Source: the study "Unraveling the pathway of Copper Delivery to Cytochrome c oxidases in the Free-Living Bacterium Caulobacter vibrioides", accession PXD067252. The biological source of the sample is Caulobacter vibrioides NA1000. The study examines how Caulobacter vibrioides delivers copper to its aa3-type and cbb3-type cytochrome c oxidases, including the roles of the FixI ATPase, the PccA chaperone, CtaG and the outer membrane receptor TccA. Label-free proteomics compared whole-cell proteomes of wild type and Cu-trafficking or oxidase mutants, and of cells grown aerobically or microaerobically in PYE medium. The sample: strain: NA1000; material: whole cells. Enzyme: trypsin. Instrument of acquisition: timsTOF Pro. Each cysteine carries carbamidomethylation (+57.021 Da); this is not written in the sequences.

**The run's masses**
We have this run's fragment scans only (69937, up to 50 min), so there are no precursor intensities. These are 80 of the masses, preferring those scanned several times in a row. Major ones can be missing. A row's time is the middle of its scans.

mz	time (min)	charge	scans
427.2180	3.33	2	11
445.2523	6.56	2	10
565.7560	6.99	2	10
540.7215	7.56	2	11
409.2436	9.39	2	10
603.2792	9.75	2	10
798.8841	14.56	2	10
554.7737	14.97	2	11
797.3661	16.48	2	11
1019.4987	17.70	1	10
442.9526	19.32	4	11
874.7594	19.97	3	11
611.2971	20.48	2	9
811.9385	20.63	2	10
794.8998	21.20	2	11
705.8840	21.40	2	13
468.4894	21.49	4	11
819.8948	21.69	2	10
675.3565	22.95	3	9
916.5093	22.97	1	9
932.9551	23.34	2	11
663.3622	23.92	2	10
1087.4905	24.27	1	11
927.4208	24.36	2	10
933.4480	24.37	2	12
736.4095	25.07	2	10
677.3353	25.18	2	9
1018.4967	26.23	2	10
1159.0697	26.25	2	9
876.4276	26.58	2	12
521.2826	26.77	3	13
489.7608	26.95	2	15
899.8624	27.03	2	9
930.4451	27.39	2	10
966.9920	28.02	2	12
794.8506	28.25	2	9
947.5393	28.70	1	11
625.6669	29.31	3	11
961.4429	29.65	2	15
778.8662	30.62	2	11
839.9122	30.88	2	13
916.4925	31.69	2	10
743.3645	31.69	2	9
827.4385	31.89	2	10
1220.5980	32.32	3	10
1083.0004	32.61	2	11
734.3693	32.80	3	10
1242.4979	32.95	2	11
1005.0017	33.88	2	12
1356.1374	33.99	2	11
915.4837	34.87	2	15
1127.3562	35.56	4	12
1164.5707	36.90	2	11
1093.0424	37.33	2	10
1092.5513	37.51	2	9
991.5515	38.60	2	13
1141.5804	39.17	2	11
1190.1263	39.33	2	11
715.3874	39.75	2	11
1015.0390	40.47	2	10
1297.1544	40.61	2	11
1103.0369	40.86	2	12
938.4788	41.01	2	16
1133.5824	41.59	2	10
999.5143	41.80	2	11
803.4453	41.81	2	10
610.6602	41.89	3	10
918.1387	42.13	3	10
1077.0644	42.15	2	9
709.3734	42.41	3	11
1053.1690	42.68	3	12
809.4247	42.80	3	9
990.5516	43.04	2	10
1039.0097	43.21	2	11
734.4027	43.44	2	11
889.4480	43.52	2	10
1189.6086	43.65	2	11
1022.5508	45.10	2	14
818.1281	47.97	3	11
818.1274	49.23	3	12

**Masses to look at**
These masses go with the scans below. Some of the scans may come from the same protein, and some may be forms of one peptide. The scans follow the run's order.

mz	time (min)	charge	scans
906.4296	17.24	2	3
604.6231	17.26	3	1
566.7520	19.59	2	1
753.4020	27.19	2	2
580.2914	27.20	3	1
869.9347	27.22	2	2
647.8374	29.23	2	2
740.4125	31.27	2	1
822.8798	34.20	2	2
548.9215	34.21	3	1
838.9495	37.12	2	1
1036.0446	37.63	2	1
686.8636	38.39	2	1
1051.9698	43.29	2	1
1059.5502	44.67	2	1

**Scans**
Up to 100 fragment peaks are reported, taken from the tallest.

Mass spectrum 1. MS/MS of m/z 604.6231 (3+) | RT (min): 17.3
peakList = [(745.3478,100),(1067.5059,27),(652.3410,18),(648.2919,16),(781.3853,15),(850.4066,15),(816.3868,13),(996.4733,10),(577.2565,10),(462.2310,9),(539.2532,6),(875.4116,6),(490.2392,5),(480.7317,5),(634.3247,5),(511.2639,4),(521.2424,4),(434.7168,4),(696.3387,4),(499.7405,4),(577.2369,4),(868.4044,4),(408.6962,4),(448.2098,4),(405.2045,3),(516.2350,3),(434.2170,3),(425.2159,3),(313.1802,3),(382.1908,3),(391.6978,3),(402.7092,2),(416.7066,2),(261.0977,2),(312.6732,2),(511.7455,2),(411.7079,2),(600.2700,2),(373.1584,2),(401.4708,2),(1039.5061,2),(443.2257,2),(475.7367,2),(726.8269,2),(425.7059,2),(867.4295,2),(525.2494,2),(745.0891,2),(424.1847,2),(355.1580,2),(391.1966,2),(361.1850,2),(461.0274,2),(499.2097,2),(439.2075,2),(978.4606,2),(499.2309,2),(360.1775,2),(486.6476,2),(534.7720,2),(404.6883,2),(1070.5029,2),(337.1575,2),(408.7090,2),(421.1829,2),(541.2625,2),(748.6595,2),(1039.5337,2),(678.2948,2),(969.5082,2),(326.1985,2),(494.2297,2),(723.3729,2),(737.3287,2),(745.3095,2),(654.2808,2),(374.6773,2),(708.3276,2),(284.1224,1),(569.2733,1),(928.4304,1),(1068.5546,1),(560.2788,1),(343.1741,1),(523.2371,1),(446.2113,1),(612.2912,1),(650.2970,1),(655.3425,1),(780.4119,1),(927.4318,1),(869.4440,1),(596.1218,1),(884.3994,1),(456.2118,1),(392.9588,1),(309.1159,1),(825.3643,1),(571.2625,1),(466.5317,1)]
Fragment ions:
361.1850,y3 +ADR
462.2310,y4 +T
577.2565,y5 +D
648.2919,y6 +A
745.3478,y7 +P
816.3868,y8 +A
408.6962,y8++
516.2350,y10++ +SQ
539.2532,b5
652.3410,b6 +I
781.3853,b7 +E
391.1966,b7++
868.4044,b8 +S
434.7168,b8++
996.4733,b9 +Q
1067.5059,b10 +A
343.1741,y3-H2O
927.4318,y9-NH3
421.1829,b4-NH3
521.2424,b5-H2O
634.3247,b6-H2O
382.1908,b7-H2O++
850.4066,b8-H2O
425.7059,b8-H2O++
978.4606,b9-H2O
525.2494,b10-H2O++
511.2639,a5
284.1224,internal-PAD
456.2118,internal-PADTA
928.4304,y9-NH3 isotope
Peptide: TAHQTIESQAPADTADR
Assignment confidence: very high

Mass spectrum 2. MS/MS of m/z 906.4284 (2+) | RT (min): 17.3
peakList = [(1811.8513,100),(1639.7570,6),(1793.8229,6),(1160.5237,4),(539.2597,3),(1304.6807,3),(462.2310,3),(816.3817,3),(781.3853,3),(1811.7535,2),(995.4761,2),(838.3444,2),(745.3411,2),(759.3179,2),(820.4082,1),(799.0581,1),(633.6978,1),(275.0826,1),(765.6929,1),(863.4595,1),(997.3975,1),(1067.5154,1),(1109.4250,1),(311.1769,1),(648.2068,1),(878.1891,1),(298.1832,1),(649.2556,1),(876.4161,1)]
The same neutral mass as scan 1, in a different charge state and at about the same time. Shared peaks include that scan's b5, b7, b10, y4, y7 and y8.
Fragment ions:
462.2310,y4
745.3411,y7 +PAD
816.3817,y8 +A
1160.5237,y11 +ESQ
1639.7570,y15
539.2597,b5
781.3853,b7 +IE
1067.5154,b10 +SQA
1811.8513,precursor
Peptide: TAHQTIESQAPADTADR
Assignment confidence: high

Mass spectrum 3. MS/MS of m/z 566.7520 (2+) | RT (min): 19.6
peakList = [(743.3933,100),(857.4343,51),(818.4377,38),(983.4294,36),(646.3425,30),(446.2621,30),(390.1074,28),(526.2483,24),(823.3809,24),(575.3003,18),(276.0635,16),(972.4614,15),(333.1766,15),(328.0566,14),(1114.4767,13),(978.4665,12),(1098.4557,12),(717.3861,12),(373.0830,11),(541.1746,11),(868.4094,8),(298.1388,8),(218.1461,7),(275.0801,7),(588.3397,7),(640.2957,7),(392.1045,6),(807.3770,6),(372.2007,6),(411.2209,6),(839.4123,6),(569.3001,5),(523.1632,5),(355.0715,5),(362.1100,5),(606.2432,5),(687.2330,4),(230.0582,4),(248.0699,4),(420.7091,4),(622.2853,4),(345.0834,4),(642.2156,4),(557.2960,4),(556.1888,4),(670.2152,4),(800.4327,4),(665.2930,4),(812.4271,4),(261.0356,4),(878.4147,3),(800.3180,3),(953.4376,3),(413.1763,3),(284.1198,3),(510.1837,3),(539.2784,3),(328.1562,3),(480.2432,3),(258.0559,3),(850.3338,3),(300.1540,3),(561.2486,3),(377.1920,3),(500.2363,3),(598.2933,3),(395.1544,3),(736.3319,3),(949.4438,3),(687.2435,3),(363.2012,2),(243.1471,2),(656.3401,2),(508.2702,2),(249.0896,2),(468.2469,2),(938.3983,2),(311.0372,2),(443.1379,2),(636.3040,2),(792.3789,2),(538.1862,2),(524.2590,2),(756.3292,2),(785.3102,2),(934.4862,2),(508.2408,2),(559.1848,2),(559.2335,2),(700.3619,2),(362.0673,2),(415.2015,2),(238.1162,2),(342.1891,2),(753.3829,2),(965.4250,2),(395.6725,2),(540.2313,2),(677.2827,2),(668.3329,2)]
Fragment ions:
218.1461,y2 +AK
333.1766,y3 +D
446.2621,y4 +L
575.3003,y5 +E
646.3425,y6 +A
743.3933,y7 +P
372.2007,y7++
857.4343,y8 +N
972.4614,y9 +D
276.0635,b2 +CD
390.1074,b3 +N
687.2435,b6 +PAE
800.3180,b7 +L
557.2960,y5-H2O
363.2012,y7-H2O++
839.4123,y8-H2O
420.7091,y8-NH3++
258.0559,b2-H2O
373.0830,b3-NH3
541.1746,b5-NH3
670.2152,b6-NH3
248.0699,a2
362.1100,a3
298.1388,internal-PAE
300.1540,internal-LDA
411.2209,internal-PAEL
526.2483,internal-PAELD
Peptide: CDNPAELDAK
Assignment confidence: very high

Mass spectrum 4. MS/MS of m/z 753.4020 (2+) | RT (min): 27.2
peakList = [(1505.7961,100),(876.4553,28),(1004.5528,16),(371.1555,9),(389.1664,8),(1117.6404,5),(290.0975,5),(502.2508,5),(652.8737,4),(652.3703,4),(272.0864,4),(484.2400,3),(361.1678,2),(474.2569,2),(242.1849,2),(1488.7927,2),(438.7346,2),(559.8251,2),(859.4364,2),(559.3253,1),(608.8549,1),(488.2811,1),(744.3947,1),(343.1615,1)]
Fragment ions:
488.2811,y4
876.4553,y7 +PQY
438.7346,y7++
1004.5528,y8 +K
1117.6404,y9 +I
559.3253,y9++
608.8549,y10++ +V
652.3703,y11++ +S
290.0975,b3 +SDS
389.1664,b4 +V
502.2508,b5 +I
859.4364,y7-NH3
272.0864,b3-H2O
371.1555,b4-H2O
484.2400,b5-H2O
474.2569,a5
744.3947,precursor-H2O++
1505.7961,precursor
242.1849,internal-IK
559.8251,y9++ isotope
652.8737,y11++ isotope
Peptide: SDSVIKPQYAIER
Assignment confidence: very high

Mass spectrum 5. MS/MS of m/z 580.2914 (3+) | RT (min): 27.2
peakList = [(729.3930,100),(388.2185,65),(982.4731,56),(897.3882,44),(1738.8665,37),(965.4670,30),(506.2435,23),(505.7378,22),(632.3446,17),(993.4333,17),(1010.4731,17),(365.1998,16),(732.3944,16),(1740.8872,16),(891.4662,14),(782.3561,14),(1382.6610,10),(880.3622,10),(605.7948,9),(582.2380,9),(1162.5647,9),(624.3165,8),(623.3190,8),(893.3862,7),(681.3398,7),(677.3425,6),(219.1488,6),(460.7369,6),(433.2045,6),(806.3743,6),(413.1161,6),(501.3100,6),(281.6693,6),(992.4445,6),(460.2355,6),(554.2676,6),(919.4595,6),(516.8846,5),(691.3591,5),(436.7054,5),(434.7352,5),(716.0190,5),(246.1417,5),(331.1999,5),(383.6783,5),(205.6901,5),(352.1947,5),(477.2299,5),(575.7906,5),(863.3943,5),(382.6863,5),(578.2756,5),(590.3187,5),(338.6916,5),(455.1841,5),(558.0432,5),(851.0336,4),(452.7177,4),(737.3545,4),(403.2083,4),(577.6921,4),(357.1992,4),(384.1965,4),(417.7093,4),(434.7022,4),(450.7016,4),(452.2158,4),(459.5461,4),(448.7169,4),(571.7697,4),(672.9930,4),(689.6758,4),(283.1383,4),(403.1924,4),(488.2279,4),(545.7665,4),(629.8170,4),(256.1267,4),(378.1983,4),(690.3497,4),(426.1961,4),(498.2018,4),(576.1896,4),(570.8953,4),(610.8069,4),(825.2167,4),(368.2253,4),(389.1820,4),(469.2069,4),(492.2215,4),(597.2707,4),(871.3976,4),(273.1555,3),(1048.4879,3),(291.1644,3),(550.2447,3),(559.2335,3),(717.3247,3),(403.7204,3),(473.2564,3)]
Fragment ions:
291.1644,y3 +SGK
388.2185,y4 +P
501.3100,y5 +I
632.3446,y6 +M
729.3930,y7 +P
365.1998,y7++
1382.6610,y12
623.3190,b5
737.3545,b6 +N
897.3882,b7 +C
1010.4731,b8 +L
505.7378,b8++
554.2676,b9++ +P
273.1555,y3-H2O
880.3622,b7-NH3
992.4445,b8-H2O
993.4333,b8-NH3
982.4731,a8
1738.8665,precursor
506.2435,b8++ isotope
Peptide: VEKHENCLPMIPSGK
Assignment confidence: very high

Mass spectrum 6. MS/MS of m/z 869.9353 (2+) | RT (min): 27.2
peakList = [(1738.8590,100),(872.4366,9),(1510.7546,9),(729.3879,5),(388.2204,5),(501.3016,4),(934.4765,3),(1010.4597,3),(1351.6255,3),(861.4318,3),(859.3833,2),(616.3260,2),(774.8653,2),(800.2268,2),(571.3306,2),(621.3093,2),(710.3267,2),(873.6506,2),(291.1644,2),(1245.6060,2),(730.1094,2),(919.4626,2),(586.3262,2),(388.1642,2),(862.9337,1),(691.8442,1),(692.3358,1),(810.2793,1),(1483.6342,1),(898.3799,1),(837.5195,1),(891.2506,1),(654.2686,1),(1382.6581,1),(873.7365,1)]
The same neutral mass as scan 5, in a different charge state and at about the same time. Recurring here: scan 5's b8, y3, y4, y5, y7 and y12.
Fragment ions:
291.1644,y3 +SGK
388.2204,y4 +P
501.3016,y5 +I
729.3879,y7 +PM
1245.6060,y11
1382.6581,y12 +H
691.8442,y12++
1510.7546,y13 +K
1010.4597,b8
1351.6255,b11 +PMI
861.4318,precursor-NH3++
1738.8590,precursor
388.1642,internal-NCL
Peptide: VEKHENCLPMIPSGK
Assignment confidence: very high

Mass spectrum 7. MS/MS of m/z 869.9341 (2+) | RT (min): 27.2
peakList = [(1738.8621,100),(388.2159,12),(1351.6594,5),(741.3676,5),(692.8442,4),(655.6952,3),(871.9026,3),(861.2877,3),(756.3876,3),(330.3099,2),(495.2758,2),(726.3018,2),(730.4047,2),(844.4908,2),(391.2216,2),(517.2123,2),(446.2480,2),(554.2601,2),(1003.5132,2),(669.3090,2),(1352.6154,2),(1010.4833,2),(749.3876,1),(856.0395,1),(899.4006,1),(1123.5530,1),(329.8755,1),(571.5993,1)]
The same neutral mass as scan 5, at another charge and at about the same time. Recurring here: that scan's b8, b9++ and y4.
Fragment ions:
388.2159,y4
1010.4833,b8
554.2601,b9++ +P
1351.6594,b11 +MI
1738.8621,precursor
Peptide: VEKHENCLPMIPSGK
Assignment confidence: low

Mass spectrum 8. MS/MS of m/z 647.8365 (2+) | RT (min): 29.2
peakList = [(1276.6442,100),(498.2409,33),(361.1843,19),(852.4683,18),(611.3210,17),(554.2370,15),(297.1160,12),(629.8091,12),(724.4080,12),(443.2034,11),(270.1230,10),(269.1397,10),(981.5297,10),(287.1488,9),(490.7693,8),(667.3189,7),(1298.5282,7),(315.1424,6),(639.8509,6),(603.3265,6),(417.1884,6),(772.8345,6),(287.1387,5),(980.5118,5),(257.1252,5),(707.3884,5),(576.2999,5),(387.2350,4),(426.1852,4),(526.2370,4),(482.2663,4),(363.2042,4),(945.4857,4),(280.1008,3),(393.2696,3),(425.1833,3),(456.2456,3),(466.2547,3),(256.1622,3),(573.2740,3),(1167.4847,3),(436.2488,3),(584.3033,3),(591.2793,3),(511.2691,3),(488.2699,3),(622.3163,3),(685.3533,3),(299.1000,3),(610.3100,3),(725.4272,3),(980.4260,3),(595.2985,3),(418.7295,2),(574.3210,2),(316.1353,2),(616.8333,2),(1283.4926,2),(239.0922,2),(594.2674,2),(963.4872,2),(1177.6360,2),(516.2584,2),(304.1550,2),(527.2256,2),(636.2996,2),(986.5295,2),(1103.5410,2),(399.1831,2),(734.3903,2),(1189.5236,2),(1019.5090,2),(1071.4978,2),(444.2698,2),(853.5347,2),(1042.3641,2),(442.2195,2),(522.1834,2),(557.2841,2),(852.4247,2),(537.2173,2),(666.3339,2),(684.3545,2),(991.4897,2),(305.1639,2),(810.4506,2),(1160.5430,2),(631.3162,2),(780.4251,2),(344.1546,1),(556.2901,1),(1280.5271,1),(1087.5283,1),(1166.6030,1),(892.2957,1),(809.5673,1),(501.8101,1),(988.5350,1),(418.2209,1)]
Fragment ions:
361.1843,y3 +GER
498.2409,y4 +H
611.3210,y5 +L
724.4080,y6 +L
852.4683,y7 +Q
980.5118,y8 +Q
490.7693,y8++
1166.6030,y9 +W
315.1424,b2 +QW
443.2034,b3 +Q
684.3545,b5 +QL
287.1387,y2-NH3
344.1546,y3-NH3
707.3884,y6-NH3
418.2209,y7-NH3++
963.4872,y8-NH3
426.1852,b3-NH3
554.2370,b4-NH3
666.3339,b5-H2O
667.3189,b5-NH3
1103.5410,b9-NH3
287.1488,a2
556.2901,internal-WQQL
Peptide: QWQQLLHGER
Assignment confidence: very high

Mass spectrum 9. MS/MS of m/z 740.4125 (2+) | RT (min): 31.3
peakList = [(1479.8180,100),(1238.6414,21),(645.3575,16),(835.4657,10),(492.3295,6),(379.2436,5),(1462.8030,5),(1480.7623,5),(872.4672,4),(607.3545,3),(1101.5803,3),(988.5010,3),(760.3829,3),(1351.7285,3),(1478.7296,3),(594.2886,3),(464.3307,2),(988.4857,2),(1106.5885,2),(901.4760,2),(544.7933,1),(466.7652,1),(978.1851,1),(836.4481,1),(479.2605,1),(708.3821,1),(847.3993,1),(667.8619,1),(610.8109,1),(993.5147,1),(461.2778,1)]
Fragment ions:
461.2778,y4
645.3575,y6 +PS
760.3829,y7 +D
988.5010,y9 +DI
1101.5803,y10 +I
1238.6414,y11 +H
1351.7285,y12 +I
379.2436,b3 +KIH
492.3295,b4 +I
607.3545,b5 +D
835.4657,b7 +ID
466.7652,b8++ +P
1106.5885,b10 +SS
610.8109,y11-H2O++
667.8619,y12-NH3++
544.7933,b10-H2O++
1479.8180,precursor
479.2605,internal-IHID
Peptide: KIHIDIDPSSINK
Assignment confidence: very high

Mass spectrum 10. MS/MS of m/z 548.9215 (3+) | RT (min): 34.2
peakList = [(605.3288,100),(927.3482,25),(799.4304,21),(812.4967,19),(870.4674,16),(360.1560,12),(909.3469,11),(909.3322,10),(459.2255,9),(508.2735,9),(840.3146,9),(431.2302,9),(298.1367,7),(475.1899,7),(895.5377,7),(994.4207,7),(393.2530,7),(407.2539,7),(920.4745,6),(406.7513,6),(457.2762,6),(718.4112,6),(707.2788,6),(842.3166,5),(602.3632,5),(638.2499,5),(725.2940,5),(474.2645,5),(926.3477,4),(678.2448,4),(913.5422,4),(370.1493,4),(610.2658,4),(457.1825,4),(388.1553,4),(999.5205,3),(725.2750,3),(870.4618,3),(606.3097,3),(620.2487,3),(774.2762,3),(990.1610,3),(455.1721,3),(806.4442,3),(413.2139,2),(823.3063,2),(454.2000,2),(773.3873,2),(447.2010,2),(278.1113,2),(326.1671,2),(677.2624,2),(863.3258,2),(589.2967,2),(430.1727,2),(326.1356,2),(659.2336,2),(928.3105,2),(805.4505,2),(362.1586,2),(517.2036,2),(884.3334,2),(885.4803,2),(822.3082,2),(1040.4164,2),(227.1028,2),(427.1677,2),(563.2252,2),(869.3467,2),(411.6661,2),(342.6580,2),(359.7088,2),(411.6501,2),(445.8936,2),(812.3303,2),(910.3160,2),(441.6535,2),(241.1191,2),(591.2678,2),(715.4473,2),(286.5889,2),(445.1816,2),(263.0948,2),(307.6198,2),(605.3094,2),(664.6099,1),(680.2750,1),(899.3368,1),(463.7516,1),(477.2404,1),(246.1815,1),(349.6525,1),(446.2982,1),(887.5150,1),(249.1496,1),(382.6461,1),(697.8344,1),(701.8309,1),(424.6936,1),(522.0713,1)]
Fragment ions:
246.1815,y2 +VK
393.2530,y3 +F
508.2735,y4 +D
605.3288,y5 +P
718.4112,y6 +L
359.7088,y6++
805.4505,y7 +S
920.4745,y8 +D
697.8344,y12++
388.1553,b3 +YSH
475.1899,b4 +S
638.2499,b5 +Y
725.2940,b6 +S
840.3146,b7 +D
927.3482,b8 +S
1040.4164,b9 +L
370.1493,b3-H2O
457.1825,b4-H2O
620.2487,b5-H2O
707.2788,b6-H2O
822.3082,b7-H2O
411.6501,b7-H2O++
909.3322,b8-H2O
455.1721,b8-H2O++
447.2010,a4
610.2658,a5
360.1560,internal-PDF
459.2255,internal-PDFV
Peptide: YSHSYSDSLPDFVK
Assignment confidence: very high

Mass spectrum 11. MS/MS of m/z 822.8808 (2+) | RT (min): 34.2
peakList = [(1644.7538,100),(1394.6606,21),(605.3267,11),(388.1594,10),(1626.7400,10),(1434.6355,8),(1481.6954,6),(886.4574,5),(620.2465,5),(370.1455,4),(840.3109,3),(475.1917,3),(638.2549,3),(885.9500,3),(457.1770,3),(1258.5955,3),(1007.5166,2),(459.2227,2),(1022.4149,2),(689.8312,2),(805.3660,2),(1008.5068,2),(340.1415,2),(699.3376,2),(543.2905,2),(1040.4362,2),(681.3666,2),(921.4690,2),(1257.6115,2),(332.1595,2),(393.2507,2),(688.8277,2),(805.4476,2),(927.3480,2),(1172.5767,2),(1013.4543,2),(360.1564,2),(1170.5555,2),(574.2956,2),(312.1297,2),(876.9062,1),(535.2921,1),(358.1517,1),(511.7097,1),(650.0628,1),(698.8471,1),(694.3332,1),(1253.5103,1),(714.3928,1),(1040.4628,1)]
Same neutral mass as scan 10, at another charge and at about the same time. Recurring here: scan 10's b4, b5, b7, b8, b9, y3, y5 and y7.
Fragment ions:
393.2507,y3 +FVK
605.3267,y5 +PD
805.4476,y7 +SL
1007.5166,y9 +SD
1170.5555,y10 +Y
1257.6115,y11 +S
1394.6606,y12 +H
1481.6954,y13 +S
388.1594,b3 +YSH
475.1917,b4 +S
638.2549,b5 +Y
840.3109,b7 +SD
927.3480,b8 +S
1040.4362,b9 +L
688.8277,y12-H2O++
370.1455,b3-H2O
457.1770,b4-H2O
620.2465,b5-H2O
1022.4149,b9-H2O
511.7097,b9-H2O++
1644.7538,precursor
312.1297,internal-SHS
360.1564,internal-PDF
459.2227,internal-PDFV
Peptide: YSHSYSDSLPDFVK
Assignment confidence: very high

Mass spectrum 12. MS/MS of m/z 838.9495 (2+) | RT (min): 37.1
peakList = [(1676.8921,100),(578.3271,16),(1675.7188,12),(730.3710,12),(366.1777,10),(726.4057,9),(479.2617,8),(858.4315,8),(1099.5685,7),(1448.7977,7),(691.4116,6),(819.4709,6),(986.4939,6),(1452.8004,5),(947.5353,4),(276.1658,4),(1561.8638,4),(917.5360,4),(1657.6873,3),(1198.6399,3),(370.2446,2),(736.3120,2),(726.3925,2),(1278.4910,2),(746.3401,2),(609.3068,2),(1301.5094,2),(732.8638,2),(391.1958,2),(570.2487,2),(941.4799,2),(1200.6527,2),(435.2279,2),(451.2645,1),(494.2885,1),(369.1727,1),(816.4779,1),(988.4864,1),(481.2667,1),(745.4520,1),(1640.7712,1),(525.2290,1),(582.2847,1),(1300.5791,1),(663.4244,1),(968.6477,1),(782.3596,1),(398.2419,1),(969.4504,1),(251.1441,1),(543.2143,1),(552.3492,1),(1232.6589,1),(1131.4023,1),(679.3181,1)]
Fragment ions:
276.1658,y2 +TR
391.1958,y3 +D
730.3710,y6 +PEI
858.4315,y7 +Q
986.4939,y8 +Q
1099.5685,y9 +I
1198.6399,y10 +V
1448.7977,y12 +HL
1561.8638,y13 +L
366.1777,b3 +DLH
479.2617,b4 +L
578.3271,b5 +V
691.4116,b6 +I
819.4709,b7 +Q
947.5353,b8 +Q
969.4504,y8-NH3
451.2645,a4
1676.8921,precursor
Peptide: DLHLVIQQPEIDTR
Assignment confidence: very high

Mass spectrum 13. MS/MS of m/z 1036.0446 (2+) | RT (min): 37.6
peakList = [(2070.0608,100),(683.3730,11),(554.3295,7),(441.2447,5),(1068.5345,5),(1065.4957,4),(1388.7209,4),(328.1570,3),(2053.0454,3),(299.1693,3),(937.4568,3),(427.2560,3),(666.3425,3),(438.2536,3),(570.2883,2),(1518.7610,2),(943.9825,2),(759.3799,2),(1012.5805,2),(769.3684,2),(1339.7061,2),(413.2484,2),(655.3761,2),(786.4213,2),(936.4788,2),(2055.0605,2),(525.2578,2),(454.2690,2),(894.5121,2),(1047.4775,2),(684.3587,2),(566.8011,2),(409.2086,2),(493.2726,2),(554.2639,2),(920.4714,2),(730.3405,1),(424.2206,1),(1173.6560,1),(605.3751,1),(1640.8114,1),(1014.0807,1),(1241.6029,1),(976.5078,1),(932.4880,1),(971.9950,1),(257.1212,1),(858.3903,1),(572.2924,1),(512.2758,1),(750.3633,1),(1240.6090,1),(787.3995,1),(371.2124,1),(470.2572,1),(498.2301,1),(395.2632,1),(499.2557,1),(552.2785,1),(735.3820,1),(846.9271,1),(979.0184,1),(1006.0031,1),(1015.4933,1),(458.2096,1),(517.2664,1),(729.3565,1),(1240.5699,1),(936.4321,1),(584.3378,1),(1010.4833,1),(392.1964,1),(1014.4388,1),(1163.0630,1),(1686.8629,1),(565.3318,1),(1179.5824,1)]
Fragment ions:
1065.4957,y10
1388.7209,y13 +PLL
759.3799,y14++ +E
943.9825,y18++
299.1693,b3 +AIN
441.2447,b5 +AA
554.3295,b6 +L
683.3730,b7 +E
1047.4775,y10-H2O
424.2206,b5-NH3
666.3425,b7-NH3
413.2484,a5
655.3761,a7
Peptide: AINAALEPLLEPAPSDGHQK
Assignment confidence: high

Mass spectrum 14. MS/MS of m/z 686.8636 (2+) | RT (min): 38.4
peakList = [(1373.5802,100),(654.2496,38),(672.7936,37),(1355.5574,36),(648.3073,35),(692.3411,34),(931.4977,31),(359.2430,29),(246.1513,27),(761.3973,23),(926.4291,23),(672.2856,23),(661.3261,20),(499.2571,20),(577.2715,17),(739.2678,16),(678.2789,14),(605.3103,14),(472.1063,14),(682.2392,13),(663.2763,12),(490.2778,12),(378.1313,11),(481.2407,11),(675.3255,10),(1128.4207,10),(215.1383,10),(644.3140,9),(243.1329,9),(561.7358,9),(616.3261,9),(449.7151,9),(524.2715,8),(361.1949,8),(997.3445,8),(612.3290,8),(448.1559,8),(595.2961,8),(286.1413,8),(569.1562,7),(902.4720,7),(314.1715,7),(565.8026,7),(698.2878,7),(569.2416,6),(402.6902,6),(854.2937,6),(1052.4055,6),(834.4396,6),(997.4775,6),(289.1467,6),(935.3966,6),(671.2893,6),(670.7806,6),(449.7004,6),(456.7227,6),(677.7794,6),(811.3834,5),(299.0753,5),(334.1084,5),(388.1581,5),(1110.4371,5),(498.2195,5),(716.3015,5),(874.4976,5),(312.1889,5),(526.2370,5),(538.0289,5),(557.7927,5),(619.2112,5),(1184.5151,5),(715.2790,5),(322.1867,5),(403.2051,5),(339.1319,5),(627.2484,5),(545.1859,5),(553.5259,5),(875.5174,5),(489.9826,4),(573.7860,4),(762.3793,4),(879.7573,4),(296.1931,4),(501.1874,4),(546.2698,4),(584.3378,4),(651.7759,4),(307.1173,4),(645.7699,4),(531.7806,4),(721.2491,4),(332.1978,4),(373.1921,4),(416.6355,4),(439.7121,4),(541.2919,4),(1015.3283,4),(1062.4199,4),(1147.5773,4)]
Fragment ions:
361.1949,y2 +WR
577.2715,y4 +SE
648.3073,y5 +A
761.3973,y6 +L
931.4977,y8 +GL
565.8026,y10++ +AQ
243.1329,b2 +LE
314.1715,b3 +A
499.2571,b5 +QG
612.3290,b6 +L
481.2407,b5-H2O
215.1383,a2
584.3378,a6
Peptide: LEAQGLLASEWR
Assignment confidence: very high

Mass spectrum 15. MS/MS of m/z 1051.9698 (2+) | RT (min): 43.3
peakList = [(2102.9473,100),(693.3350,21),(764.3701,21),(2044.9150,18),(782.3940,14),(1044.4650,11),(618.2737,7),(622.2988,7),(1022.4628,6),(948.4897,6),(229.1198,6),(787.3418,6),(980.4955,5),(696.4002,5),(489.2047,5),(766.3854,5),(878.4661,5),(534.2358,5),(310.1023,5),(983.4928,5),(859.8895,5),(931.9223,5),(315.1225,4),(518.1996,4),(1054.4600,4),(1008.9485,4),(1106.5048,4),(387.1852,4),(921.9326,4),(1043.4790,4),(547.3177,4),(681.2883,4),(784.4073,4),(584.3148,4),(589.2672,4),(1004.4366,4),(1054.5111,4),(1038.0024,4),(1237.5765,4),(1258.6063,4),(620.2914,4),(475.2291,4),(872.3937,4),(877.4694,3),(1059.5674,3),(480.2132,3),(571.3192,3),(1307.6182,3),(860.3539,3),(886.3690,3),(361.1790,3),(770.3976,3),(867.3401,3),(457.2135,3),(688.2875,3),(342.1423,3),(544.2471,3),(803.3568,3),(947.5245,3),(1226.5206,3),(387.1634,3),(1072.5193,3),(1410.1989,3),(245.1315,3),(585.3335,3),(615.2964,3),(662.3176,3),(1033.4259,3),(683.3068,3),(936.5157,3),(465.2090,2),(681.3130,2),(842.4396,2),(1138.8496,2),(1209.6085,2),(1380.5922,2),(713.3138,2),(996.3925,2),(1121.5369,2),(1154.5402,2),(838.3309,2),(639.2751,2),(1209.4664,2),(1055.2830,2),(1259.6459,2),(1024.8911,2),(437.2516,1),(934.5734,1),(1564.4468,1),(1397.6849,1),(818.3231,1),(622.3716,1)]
Fragment ions:
361.1790,y3 +GER
475.2291,y4 +N
622.2988,y5 +F
693.3350,y6 +A
764.3701,y7 +A
877.4694,y8 +L
948.4897,y9 +A
1307.6182,y12 +ACQ
387.1634,b4
534.2358,b5 +F
681.2883,b6 +F
457.2135,y4-H2O
921.9326,y17-H2O++
1209.4664,b11-NH3
2102.9473,precursor
Peptide: QNSGFFDACQALAAFNGER
Assignment confidence: very high

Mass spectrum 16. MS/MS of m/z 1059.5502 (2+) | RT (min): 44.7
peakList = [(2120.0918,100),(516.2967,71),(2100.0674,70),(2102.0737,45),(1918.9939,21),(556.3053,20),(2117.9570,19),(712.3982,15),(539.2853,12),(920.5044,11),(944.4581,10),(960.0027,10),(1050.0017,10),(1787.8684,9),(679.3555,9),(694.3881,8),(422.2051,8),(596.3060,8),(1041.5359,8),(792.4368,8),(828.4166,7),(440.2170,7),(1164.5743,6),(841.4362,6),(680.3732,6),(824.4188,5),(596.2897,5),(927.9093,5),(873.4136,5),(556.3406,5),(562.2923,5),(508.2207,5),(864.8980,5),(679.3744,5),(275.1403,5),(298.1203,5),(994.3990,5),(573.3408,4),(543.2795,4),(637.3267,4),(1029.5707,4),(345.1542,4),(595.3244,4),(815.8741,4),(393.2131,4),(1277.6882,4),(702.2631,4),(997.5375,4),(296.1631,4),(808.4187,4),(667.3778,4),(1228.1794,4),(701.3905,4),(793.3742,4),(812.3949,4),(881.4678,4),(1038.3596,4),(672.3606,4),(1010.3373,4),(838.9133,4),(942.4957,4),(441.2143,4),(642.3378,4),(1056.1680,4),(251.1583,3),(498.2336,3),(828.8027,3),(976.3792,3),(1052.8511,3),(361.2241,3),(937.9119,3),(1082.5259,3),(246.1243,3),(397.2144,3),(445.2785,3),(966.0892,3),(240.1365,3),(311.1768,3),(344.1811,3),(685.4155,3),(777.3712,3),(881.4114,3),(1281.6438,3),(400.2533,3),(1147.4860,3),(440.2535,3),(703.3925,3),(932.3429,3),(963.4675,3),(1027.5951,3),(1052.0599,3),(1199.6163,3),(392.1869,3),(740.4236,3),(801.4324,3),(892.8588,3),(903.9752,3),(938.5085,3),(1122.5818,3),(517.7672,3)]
Fragment ions:
516.2967,y4
679.3555,y5 +Y
792.4368,y6 +L
920.5044,y8 +GA
1164.5743,y10 +DE
1918.9939,y18
960.0027,y18++
556.3053,b6
712.3982,b8 +GV
841.4362,b9 +E
1787.8684,y17-H2O
296.1631,b3-NH3
440.2170,b5-NH3
539.2853,b6-NH3
595.3244,b7-H2O
596.3060,b7-NH3
694.3881,b8-H2O
824.4188,b9-NH3
Peptide: QALSGVGVEIDEGALYPMLR
Assignment confidence: high

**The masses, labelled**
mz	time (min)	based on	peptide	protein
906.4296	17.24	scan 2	TAHQTIESQAPADTADR	Acetolactate synthase (A0A0H3CA17)
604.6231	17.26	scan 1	TAHQTIESQAPADTADR	Acetolactate synthase (A0A0H3CA17)
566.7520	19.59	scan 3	CDNPAELDAK	Acetolactate synthase (A0A0H3CA17)
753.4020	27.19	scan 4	SDSVIKPQYAIER	Acetolactate synthase (A0A0H3CA17)
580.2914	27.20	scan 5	VEKHENCLPMIPSGK	Acetolactate synthase (A0A0H3CA17)
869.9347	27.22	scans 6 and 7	VEKHENCLPMIPSGK	Acetolactate synthase (A0A0H3CA17)
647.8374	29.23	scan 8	QWQQLLHGER	Acetolactate synthase (A0A0H3CA17)
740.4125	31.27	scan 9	KIHIDIDPSSINK	Acetolactate synthase (A0A0H3CA17)
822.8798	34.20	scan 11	YSHSYSDSLPDFVK	Acetolactate synthase (A0A0H3CA17)
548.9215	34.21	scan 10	YSHSYSDSLPDFVK	Acetolactate synthase (A0A0H3CA17)
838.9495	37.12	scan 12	DLHLVIQQPEIDTR	DNA integration/recombination/inversion protein (A0A0H3CF19)
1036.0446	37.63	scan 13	AINAALEPLLEPAPSDGHQK	PadR-family transcriptional regulator (A0A0H3CBB0)
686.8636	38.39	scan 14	LEAQGLLASEWR	PadR-family transcriptional regulator (A0A0H3CBB0)
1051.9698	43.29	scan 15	QNSGFFDACQALAAFNGER	DNA integration/recombination/inversion protein (A0A0H3CF19)
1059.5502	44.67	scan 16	QALSGVGVEIDEGALYPMLR	PadR-family transcriptional regulator (A0A0H3CBB0)

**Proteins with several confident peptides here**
- Scans 1, 2, 3, 4, 5, 6, 8, 9, 10 and 11: 7 peptides of Acetolactate synthase (CCNA_02185, A0A0H3CA17). These scans cover residues 2-18, 317-329, 385-397, 501-524, 536-545 and 562-576 of its 601 residues. Scan 7 may belong here too.
- Scans 12 and 15: 2 peptides of DNA integration/recombination/inversion protein (CCNA_03481, A0A0H3CF19). These scans cover residues 87-119 of its 150 residues.
- Scans 13, 14 and 16: 3 peptides of PadR-family transcriptional regulator (CCNA_03064, A0A0H3CBB0). These scans cover residues 39-58, 60-71 and 100-119 of its 120 residues.